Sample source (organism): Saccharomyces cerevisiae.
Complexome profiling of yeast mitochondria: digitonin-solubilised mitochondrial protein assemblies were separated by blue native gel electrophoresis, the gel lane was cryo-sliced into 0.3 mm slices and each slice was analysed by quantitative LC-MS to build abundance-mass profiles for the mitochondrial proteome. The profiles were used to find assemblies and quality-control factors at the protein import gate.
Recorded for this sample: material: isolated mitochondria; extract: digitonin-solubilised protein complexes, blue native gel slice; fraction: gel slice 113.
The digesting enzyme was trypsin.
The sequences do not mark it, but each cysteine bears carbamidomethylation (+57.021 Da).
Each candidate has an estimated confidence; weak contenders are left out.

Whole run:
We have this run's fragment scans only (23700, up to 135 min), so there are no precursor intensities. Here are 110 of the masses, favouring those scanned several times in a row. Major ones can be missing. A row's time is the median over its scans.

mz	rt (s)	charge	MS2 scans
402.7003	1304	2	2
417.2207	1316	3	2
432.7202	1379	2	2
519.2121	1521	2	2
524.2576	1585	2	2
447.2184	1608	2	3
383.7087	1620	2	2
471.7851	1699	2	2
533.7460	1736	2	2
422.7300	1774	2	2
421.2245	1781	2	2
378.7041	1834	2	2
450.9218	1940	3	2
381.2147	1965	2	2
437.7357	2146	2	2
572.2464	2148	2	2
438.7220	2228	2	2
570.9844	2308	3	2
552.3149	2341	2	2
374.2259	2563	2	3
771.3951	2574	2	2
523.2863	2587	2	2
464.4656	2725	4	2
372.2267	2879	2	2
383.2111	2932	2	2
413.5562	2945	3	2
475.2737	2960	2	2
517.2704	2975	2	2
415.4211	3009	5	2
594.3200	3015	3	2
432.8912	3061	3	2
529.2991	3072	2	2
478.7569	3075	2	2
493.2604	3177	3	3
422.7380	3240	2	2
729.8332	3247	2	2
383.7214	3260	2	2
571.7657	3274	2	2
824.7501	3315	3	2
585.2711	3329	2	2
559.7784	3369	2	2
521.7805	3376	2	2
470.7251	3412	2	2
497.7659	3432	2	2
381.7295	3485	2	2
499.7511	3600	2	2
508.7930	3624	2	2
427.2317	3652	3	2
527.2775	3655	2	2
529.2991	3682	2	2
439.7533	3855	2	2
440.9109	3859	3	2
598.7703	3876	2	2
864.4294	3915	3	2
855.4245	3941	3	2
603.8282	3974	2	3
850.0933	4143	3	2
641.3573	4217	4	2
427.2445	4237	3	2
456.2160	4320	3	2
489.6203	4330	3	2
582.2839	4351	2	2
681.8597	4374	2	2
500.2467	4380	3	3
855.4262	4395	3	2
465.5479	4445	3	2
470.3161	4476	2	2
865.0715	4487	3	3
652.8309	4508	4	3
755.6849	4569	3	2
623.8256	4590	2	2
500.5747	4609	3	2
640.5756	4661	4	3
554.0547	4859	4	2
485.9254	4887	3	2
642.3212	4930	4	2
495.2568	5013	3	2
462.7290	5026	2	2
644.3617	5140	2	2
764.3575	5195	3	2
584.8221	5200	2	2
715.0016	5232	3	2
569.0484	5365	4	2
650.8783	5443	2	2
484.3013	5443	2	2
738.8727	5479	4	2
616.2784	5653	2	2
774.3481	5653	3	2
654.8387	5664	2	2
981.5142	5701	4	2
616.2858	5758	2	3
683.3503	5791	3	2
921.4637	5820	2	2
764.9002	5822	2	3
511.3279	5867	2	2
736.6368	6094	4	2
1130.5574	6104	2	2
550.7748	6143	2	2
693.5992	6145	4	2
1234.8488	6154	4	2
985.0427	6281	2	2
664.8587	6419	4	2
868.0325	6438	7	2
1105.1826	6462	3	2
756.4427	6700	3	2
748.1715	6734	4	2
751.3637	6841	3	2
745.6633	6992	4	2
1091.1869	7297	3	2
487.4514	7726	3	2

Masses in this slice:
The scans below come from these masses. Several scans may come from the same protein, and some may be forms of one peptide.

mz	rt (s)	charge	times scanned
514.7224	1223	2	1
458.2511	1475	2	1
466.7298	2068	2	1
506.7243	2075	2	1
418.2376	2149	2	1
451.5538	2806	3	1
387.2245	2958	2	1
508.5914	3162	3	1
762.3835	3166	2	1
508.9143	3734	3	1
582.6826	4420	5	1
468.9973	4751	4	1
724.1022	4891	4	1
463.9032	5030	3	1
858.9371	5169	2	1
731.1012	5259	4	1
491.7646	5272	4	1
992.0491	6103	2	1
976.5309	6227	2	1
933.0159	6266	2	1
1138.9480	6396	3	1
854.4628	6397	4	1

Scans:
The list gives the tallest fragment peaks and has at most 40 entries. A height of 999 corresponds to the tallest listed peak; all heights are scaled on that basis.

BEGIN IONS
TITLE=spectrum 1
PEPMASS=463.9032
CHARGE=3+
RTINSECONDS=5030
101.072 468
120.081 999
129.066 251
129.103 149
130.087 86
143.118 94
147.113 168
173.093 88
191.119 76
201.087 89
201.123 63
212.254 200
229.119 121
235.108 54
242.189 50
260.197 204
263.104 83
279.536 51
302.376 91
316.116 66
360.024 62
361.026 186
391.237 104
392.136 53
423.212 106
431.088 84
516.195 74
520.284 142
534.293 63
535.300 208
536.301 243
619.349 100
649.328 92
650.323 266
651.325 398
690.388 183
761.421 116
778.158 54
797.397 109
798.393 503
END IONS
Fragment annotation:
y1 +K: 147.113
y2 +L: 260.197
y3 +M: 391.237
y4 +E: 520.284
y5 +V: 619.349
y6 +A: 690.388
y7 +A: 761.421
b2 +AE: 201.087
b5 +EEG: 516.195
y1-18: 129.103
y1-17: 130.087
y2-18: 242.189
y12-17^2: 651.325
a2: 173.093
int EEG: 316.116
Interpretation: AEEEGIAAVEMLK, confident, 99%
From: Dihydrolipoyl dehydrogenase, mitochondrial (LPD1, P09624)

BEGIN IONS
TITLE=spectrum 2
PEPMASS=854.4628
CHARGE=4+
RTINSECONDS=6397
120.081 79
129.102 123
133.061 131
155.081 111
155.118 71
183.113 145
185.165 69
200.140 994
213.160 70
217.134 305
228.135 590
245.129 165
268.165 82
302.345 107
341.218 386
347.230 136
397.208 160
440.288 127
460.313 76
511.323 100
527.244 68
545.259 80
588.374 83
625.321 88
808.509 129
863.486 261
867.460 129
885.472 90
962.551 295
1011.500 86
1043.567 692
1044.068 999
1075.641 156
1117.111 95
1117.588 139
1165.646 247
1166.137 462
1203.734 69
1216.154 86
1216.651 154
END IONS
Fragment annotation:
y3 +SLK: 347.230
y4 +L: 460.313
y6 +GA: 588.374
y9 +SST: 863.486
y10 +V: 962.551
y11 +I: 1075.641
y12 +K: 1203.734
y20^2: 1043.567
y21^2 +F: 1117.111
y22^2 +P: 1165.646
y23^2 +T: 1216.154
b2 +NI: 228.135
b3 +I: 341.218
b4 +V: 440.288
b5 +A: 511.323
b9: 885.472
y1-18: 129.102
b9-18: 867.460
a2: 200.140
int PG: 155.081
int IV-28: 185.165
int IV: 213.160
int PF-28: 217.134
int PF: 245.129
int PGI: 268.165
int PGIE: 397.208
int PGIEID: 625.321
imm. F: 120.081
y20^2 iso1: 1044.068
y22^2 iso1: 1166.137
y23^2 iso1: 1216.651
Interpretation: NIIVATGSEVTPFPGIEIDEEKIVSSTGALSLK, confident, 99%
From: Dihydrolipoyl dehydrogenase, mitochondrial (LPD1, P09624)

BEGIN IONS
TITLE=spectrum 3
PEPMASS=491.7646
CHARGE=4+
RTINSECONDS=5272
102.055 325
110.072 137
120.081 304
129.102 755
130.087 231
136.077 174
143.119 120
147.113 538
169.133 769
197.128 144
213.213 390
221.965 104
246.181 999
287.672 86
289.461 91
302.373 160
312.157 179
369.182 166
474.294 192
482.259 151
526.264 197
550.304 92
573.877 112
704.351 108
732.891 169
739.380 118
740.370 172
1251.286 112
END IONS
Fragment annotation:
y1 +K: 147.113
y2 +V: 246.181
y4 +LD: 474.294
b2 +PV: 197.128
b3 +D: 312.157
b4 +G: 369.182
b5 +L: 482.259
y1-18: 129.102
y1-17: 130.087
y13-18^2: 732.891
a2: 169.133
imm. E: 102.055
imm. H: 110.072
Interpretation: PVDGLEGTVKEDHILDVK, probable, 90%
From: Dihydrolipoyl dehydrogenase, mitochondrial (LPD1, P09624)

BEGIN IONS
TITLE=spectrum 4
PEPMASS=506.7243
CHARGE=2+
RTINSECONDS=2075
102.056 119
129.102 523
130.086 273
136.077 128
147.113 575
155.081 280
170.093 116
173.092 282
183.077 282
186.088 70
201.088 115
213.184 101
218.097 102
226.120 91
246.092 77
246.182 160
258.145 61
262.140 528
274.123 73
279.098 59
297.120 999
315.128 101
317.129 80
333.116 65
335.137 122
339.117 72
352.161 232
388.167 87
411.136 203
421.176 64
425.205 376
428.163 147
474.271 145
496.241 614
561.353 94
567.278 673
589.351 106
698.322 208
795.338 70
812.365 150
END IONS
Fragment annotation:
y1 +K: 147.113
y2 +D: 262.140
y3 +Y: 425.205
y4 +A: 496.241
y5 +A: 567.278
y6 +M: 698.322
y7 +N: 812.365
b2 +EA: 201.088
b3 +N: 315.128
y1-18: 129.102
y1-17: 130.086
y7-17: 795.338
b2-18: 183.077
b3-18: 297.120
b4-18: 428.163
a1: 102.056
a2: 173.092
int AN: 186.088
int NM-28: 218.097
int NM: 246.092
int MAA: 274.123
int YD: 279.098
int ANM: 317.129
int ANMA: 388.167
imm. Y: 136.077
Interpretation: EANMAAYDK, confident, 99%
From: Dihydrolipoyl dehydrogenase, mitochondrial (LPD1, P09624)

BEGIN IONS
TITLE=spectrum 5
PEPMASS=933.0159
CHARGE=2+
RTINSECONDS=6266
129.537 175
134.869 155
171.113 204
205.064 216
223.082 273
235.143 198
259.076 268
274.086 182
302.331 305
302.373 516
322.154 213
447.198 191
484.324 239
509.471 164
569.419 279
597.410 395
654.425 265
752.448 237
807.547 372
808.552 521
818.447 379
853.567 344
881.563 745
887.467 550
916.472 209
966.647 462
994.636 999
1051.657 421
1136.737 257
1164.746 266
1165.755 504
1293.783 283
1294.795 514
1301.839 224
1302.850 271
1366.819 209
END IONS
Fragment annotation:
b4: 484.324
b5 +I: 597.410
b6 +G: 654.425
b9 +GGI: 881.563
b10 +I: 994.636
b11 +G: 1051.657
b12 +L: 1164.746
b13 +E: 1293.783
a10: 966.647
Interpretation: RLTIIGGGIIGLEM(+15.99)GSVY, probable, 90%
From: Dihydrolipoyl dehydrogenase, mitochondrial (LPD1, P09624)

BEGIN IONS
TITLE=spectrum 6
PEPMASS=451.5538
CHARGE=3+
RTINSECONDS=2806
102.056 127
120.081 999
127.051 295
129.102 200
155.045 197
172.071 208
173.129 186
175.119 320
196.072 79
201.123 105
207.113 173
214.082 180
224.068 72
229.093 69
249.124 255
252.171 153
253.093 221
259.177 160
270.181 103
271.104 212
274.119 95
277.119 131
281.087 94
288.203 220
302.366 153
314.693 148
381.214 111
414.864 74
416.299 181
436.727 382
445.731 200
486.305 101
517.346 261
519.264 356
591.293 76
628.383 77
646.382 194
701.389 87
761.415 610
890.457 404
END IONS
Fragment annotation:
y1 +R: 175.119
y2 +I: 288.203
y3 +K: 416.299
y4 +T: 517.346
y4^2: 259.177
y5 +E: 646.382
y6 +D: 761.415
y6^2: 381.214
y7 +E: 890.457
y7^2: 445.731
y8^2 +F: 519.264
y10^2 +GS: 591.293
b2 +GN: 172.071
b3 +G: 229.093
y5-18: 628.383
y5-18^2: 314.693
y7-18^2: 436.727
b2-17: 155.045
int FE-28: 249.124
int FE: 277.119
imm. E: 102.056
imm. F: 120.081
Interpretation: GNGSFEDETKIR, confident, 99%
From: Dihydrolipoyl dehydrogenase, mitochondrial (LPD1, P09624)

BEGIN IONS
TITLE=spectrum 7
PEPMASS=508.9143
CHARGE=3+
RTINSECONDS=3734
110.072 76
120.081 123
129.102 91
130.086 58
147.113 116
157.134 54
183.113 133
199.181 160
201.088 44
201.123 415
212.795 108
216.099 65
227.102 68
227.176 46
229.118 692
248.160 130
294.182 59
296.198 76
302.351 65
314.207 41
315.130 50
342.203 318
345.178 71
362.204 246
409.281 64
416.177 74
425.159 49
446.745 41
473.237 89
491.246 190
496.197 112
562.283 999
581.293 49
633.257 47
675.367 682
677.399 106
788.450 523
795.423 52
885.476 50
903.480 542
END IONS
Fragment annotation:
y1 +K: 147.113
y2 +F: 294.182
y3^2 +A: 183.113
y5 +SE: 581.293
y7 +TL: 795.423
y8^2 +P: 446.745
b3 +(+27.99)-VCH: 425.159
b4 +A: 496.197
b5 +H: 633.257
y1-18: 129.102
y1-17: 130.086
imm. H: 110.072
imm. F: 120.081
Interpretation: (+27.99)-VCHAHPTLSEAFK, possible, 40% / other, possible, 60%
From: Dihydrolipoyl dehydrogenase, mitochondrial (LPD1, P09624), if the peptide is right

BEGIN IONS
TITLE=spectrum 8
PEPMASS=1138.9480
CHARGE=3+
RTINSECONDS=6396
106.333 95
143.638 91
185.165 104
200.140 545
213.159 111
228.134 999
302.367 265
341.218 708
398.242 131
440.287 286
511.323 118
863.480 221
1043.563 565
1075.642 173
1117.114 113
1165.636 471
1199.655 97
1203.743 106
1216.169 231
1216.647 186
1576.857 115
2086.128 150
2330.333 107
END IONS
Same neutral mass as scan 2, at another charge and at about the same time. Shared peaks include that scan's b5, y9, y11, y12, y20^2, y21^2, y22^2 and y23^2.
Fragment annotation:
y9: 863.480
y11 +IV: 1075.642
y12 +K: 1203.743
y15 +DEE: 1576.857
y20: 2086.128
y20^2: 1043.563
y21^2 +F: 1117.114
y22^2 +P: 1165.636
y23^2 +T: 1216.169
b2 +NI: 228.134
b3 +I: 341.218
b4 +V: 440.287
b5 +A: 511.323
a2: 200.140
int IV-28: 185.165
int IV: 213.159
Interpretation: NIIVATGSEVTPFPGIEIDEEKIVSSTGALSLK, probable, 90%
From: Dihydrolipoyl dehydrogenase, mitochondrial (LPD1, P09624)

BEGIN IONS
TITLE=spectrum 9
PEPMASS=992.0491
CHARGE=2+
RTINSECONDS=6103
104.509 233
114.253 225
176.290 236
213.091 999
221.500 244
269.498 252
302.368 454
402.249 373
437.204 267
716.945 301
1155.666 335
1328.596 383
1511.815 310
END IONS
Fragment annotation:
y4: 402.249
y11: 1155.666
y14 +ENL: 1511.815
Interpretation: TNKQENLEAEVLLVAVGR, possible, 60% / other, possible, 40%
From: Dihydrolipoyl dehydrogenase, mitochondrial (LPD1, P09624), if the peptide is right

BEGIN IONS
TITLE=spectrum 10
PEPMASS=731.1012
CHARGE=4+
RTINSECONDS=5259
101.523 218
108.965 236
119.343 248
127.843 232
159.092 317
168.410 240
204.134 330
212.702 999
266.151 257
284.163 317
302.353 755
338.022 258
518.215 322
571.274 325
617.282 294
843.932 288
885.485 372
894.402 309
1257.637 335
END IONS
Fragment annotation:
y2 +GK: 204.134
y8: 885.485
y15^2: 843.932
b5: 518.215
b6 +V: 617.282
b8 +NY: 894.402
int PSV-18: 266.151
int PSV: 284.163
imm. W: 159.092
Interpretation: (+27.99)-TGHGHVNYNNIPSVMYSHPEVAWVGK, unlikely, 35% / other, likely, 65%
From: Dihydrolipoyl dehydrogenase, mitochondrial (LPD1, P09624), if the peptide is right

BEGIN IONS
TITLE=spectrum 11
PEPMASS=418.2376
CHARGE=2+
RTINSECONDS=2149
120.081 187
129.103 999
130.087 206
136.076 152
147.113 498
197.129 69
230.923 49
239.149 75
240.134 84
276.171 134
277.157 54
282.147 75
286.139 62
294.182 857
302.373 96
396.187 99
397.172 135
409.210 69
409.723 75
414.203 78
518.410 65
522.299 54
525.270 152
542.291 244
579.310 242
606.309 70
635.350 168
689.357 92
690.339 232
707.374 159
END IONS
Fragment annotation:
y1 +K: 147.113
y2 +F: 294.182
y3 +D: 409.210
y4 +L: 522.299
y5 +G: 579.310
y6 +Q: 707.374
b5: 542.291
b6 +F: 689.357
y1-18: 129.103
y1-17: 130.087
y2-18: 276.171
y2-17: 277.157
y6-17: 690.339
b2-18: 239.149
b2-17: 240.134
b5-17: 525.270
precursor-17^2: 409.723
int GLD: 286.139
imm. F: 120.081
Interpretation: KQGLDFK, confident, 99%
From: Dihydrolipoyl dehydrogenase, mitochondrial (LPD1, P09624)

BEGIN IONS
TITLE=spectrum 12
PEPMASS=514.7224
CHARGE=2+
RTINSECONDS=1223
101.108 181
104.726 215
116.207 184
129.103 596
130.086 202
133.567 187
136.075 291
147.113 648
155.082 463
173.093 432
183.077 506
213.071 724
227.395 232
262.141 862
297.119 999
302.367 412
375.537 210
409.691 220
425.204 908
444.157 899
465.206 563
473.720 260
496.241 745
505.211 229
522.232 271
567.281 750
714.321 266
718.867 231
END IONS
Relative to scan 4, the neutral mass is about 16.00 Da heavier. Shared peaks include scan 4's y1, y2, y3, y4 and y5. Moved by the same mass: scan 4's y6 to 714.321.
Fragment annotation:
y1 +K: 147.113
y2 +D: 262.141
y3 +Y: 425.204
y4 +A: 496.241
y5 +A: 567.281
y6 +M(+15.99): 714.321
y1-18: 129.103
y1-17: 130.086
b2-18: 183.077
b3-18: 297.119
b4-18: 444.157
a2: 173.093
imm. K: 101.108
imm. Y: 136.075
Interpretation: EANM(+15.99)AAYDK, confident, 99%
From: Dihydrolipoyl dehydrogenase, mitochondrial (LPD1, P09624)

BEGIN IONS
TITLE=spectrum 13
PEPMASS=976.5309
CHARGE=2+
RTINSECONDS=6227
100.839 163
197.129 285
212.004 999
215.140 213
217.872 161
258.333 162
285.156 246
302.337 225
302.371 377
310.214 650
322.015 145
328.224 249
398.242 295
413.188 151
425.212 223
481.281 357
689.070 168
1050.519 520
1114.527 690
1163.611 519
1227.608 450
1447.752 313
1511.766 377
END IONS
Fragment annotation:
y3 +YSR: 425.212
y10: 1114.527
y11 +I: 1227.608
y15: 1511.766
b2 +LT: 215.140
b3 +I: 328.224
y10-64: 1050.519
y11-64: 1163.611
y15-64: 1447.752
b2-18: 197.129
b3-18: 310.214
int IGGG: 285.156
Interpretation: LTIIGGGIIGLEM(+15.99)GSVYSR, probable, 90%
From: Dihydrolipoyl dehydrogenase, mitochondrial (LPD1, P09624)

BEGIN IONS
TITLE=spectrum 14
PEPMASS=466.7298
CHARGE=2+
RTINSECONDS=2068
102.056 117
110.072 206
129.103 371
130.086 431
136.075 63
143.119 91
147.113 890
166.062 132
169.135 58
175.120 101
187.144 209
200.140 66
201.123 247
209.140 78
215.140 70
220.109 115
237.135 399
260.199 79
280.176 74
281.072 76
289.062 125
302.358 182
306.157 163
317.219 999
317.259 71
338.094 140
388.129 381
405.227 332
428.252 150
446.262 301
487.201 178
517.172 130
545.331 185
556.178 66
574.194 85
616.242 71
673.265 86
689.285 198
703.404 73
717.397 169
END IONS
Fragment annotation: none made
Interpretation: no confident match

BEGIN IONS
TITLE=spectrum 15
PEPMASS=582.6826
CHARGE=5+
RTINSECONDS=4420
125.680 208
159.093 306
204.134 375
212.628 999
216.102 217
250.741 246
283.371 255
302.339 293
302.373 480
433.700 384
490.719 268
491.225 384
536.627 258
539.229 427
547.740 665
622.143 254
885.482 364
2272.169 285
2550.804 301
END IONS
Fragment annotation:
y2 +GK: 204.134
y8: 885.482
b8^2: 433.700
b9^2 +N: 490.719
b10^2 +N: 547.740
b10-17^2: 539.229
int VNYN: 491.225
imm. W: 159.093
Interpretation: TGHGHVNYNNIPSVM(+15.99)YSHPEVAWVGK, possible, 60% / other, possible, 40%
From: Dihydrolipoyl dehydrogenase, mitochondrial (LPD1, P09624), if the peptide is right

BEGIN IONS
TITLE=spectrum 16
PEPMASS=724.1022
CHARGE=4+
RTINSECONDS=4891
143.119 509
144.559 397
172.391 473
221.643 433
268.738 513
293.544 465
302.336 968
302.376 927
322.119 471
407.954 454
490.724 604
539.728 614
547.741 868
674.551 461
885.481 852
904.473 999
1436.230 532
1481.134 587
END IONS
Fragment annotation:
y8: 885.481
b9^2: 490.724
b10^2 +N: 547.741
Interpretation: TGHGHVNYNNIPSVMYSHPEVAWVGK, possible, 60% / other, possible, 40%
From: Dihydrolipoyl dehydrogenase, mitochondrial (LPD1, P09624), if the peptide is right

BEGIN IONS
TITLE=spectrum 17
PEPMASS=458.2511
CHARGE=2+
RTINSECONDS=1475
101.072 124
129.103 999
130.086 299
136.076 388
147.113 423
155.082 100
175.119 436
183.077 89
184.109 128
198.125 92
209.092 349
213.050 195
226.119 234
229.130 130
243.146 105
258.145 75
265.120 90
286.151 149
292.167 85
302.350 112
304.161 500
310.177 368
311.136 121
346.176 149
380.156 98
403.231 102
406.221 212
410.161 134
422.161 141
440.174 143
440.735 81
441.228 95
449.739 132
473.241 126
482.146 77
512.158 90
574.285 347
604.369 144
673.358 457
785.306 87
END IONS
Fragment annotation:
y1 +K: 147.113
y2 +Y: 310.177
y3 +Y: 473.241
y4 +T: 574.285
y5 +V: 673.358
b2 +NK: 243.146
y1-18: 129.103
y1-17: 130.086
y2-18: 292.167
b2-17: 226.119
precursor-17^2: 449.739
imm. Y: 136.076
Interpretation: NKVTYYK, confident, 99%
From: Dihydrolipoyl dehydrogenase, mitochondrial (LPD1, P09624)

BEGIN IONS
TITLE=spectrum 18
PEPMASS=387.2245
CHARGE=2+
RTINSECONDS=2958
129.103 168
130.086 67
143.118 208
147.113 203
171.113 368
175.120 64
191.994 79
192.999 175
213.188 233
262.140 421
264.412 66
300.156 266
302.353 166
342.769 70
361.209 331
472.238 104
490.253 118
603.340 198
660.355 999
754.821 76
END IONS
Fragment annotation:
y1 +K: 147.113
y2 +D: 262.140
y3 +V: 361.209
y4 +E: 490.253
y5 +L: 603.340
y6 +G: 660.355
b2 +IG: 171.113
y1-18: 129.103
y1-17: 130.086
y4-18: 472.238
a2: 143.118
int GLE: 300.156
Interpretation: IGLEVDK, confident, 99%
From: Dihydrolipoyl dehydrogenase, mitochondrial (LPD1, P09624)

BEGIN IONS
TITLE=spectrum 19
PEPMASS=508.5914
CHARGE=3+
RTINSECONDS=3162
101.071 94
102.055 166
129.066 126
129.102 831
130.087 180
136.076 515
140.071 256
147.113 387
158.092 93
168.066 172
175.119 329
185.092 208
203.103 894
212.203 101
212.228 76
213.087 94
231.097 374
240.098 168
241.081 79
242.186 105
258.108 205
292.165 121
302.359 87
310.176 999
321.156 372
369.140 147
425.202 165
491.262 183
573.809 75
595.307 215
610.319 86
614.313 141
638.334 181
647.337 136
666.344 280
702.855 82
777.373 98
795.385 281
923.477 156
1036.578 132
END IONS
Fragment annotation:
y1 +K: 147.113
y2 +Y: 310.176
y3 +D: 425.202
y5 +GI: 595.307
y6 +A: 666.344
y7 +E: 795.385
y8 +K: 923.477
y11^2 +EQL: 647.337
b2 +TE: 231.097
y1-18: 129.102
y1-17: 130.087
y2-18: 292.165
y7-18: 777.373
y10-18^2: 573.809
y11-18^2: 638.334
y12-18^2: 702.855
b2-18: 213.087
a2: 203.103
int AG: 129.066
int EQ-18: 240.098
int LK: 242.186
int EQ: 258.108
imm. Q: 101.071
imm. E: 102.055
imm. Y: 136.076
Interpretation: TEEQLKEAGIDYK, confident, 99%
From: Dihydrolipoyl dehydrogenase, mitochondrial (LPD1, P09624)

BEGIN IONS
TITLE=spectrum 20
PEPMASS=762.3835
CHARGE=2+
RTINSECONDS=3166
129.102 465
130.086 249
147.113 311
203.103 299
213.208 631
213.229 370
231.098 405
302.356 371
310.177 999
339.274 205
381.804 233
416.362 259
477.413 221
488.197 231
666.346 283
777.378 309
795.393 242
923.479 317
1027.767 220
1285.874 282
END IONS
Same neutral mass as scan 19, in a different charge state and at about the same time. Recurring here: scan 19's b2, y1, y2, y6, y7 and y8.
Fragment annotation:
y1 +K: 147.113
y2 +Y: 310.177
y6: 666.346
y7 +E: 795.393
y8 +K: 923.479
b2 +TE: 231.098
b4 +EQ: 488.197
y1-18: 129.102
y1-17: 130.086
y7-18: 777.378
a2: 203.103
Interpretation: TEEQLKEAGIDYK, confident, 99%
From: Dihydrolipoyl dehydrogenase, mitochondrial (LPD1, P09624)

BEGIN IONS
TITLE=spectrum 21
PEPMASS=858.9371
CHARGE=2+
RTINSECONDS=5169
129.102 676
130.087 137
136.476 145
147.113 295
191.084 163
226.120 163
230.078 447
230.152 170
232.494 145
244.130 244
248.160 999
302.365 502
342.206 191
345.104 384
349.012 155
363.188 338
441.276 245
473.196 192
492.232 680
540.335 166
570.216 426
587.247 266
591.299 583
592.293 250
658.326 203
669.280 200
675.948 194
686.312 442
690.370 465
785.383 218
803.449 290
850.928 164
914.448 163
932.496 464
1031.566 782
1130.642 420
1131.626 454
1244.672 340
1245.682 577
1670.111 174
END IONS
Fragment annotation:
y1 +K: 147.113
y2 +T: 248.160
y3 +D: 363.188
y4 +E: 492.232
y5 +V: 591.299
y6 +V: 690.370
y7 +I: 803.449
y8 +E: 932.496
y9 +V: 1031.566
y10 +V: 1130.642
y11 +N: 1244.672
b2 +ND: 230.078
b3 +D: 345.104
b4 +K: 473.196
b5 +N: 587.247
b6 +V: 686.312
b7 +V: 785.383
y1-18: 129.102
y1-17: 130.087
y2-18: 230.152
b5-17: 570.216
b6-17: 669.280
int DK: 244.130
int VEI: 342.206
Interpretation: NDDKNVVEIVVEDTK, confident, 99%
From: Dihydrolipoyl dehydrogenase, mitochondrial (LPD1, P09624)

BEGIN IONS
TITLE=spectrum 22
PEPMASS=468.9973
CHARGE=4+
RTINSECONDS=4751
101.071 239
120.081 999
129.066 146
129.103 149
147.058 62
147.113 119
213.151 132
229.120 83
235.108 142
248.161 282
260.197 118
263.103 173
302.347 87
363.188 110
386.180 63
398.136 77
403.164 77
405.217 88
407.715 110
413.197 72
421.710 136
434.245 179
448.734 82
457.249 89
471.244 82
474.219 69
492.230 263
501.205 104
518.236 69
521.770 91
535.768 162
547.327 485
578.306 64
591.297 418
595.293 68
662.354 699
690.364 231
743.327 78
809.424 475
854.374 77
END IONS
Against scan 21, the neutral mass is about 156.10 Da heavier. Recurring here: that scan's y1, y2, y3, y4, y5 and y6. Shifted by that mass: scan 21's b2 to 386.180 (b3 here), b3 to 501.205 (b4 here).
Fragment annotation:
y1 +K: 147.113
y2 +T: 248.161
y3 +D: 363.188
y4 +E: 492.230
y5 +V: 591.297
y6 +V: 690.364
b3 +RND: 386.180
b4 +D: 501.205
b7^2 +KNV: 421.710
b8^2 +V: 471.244
b9^2 +E: 535.768
y1-18: 129.103
y4-18: 474.219
b7-17^2: 413.197
Interpretation: RNDDKNVVEIVVEDTK, confident, 99%
From: Dihydrolipoyl dehydrogenase, mitochondrial (LPD1, P09624)

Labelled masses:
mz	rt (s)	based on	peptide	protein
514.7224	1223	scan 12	EANM(+15.99)AAYDK	LPD1
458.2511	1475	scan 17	NKVTYYK	LPD1
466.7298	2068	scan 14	unknown	-
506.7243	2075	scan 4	EANMAAYDK	LPD1
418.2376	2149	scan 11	KQGLDFK	LPD1
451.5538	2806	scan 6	GNGSFEDETKIR	LPD1
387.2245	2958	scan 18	IGLEVDK	LPD1
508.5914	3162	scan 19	TEEQLKEAGIDYK	LPD1
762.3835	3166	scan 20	TEEQLKEAGIDYK	LPD1
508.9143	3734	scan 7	(+27.99)-VCHAHPTLSEAFK (only a guess)	LPD1, if the peptide is right
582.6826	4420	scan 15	TGHGHVNYNNIPSVM(+15.99)YSHPEVAWVGK (uncertain)	LPD1, if the peptide is right
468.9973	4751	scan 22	RNDDKNVVEIVVEDTK	LPD1
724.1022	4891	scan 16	TGHGHVNYNNIPSVMYSHPEVAWVGK (uncertain)	LPD1, if the peptide is right
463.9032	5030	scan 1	AEEEGIAAVEMLK	LPD1
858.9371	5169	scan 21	NDDKNVVEIVVEDTK	LPD1
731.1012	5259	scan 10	(+27.99)-TGHGHVNYNNIPSVMYSHPEVAWVGK (only a guess)	LPD1, if the peptide is right
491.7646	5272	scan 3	PVDGLEGTVKEDHILDVK	LPD1
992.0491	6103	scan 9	TNKQENLEAEVLLVAVGR (uncertain)	LPD1, if the peptide is right
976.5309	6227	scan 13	LTIIGGGIIGLEM(+15.99)GSVYSR	LPD1
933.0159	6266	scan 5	RLTIIGGGIIGLEM(+15.99)GSVY	LPD1
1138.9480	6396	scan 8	NIIVATGSEVTPFPGIEIDEEKIVSSTGALSLK	LPD1
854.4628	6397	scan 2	NIIVATGSEVTPFPGIEIDEEKIVSSTGALSLK	LPD1

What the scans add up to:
- Scans 1, 2, 3, 4, 5, 6, 8, 11, 12, 13, 17, 18, 19, 20, 21 and 22: 13 peptides of Dihydrolipoyl dehydrogenase, mitochondrial (LPD1, P09624). These scans cover residues 130-148, 151-201, 206-225, 257-263, 273-288, 318-324, 357-369, 396-408 and 487-495 of its 499 residues. Scans 7, 9, 10, 15 and 16 may belong here too.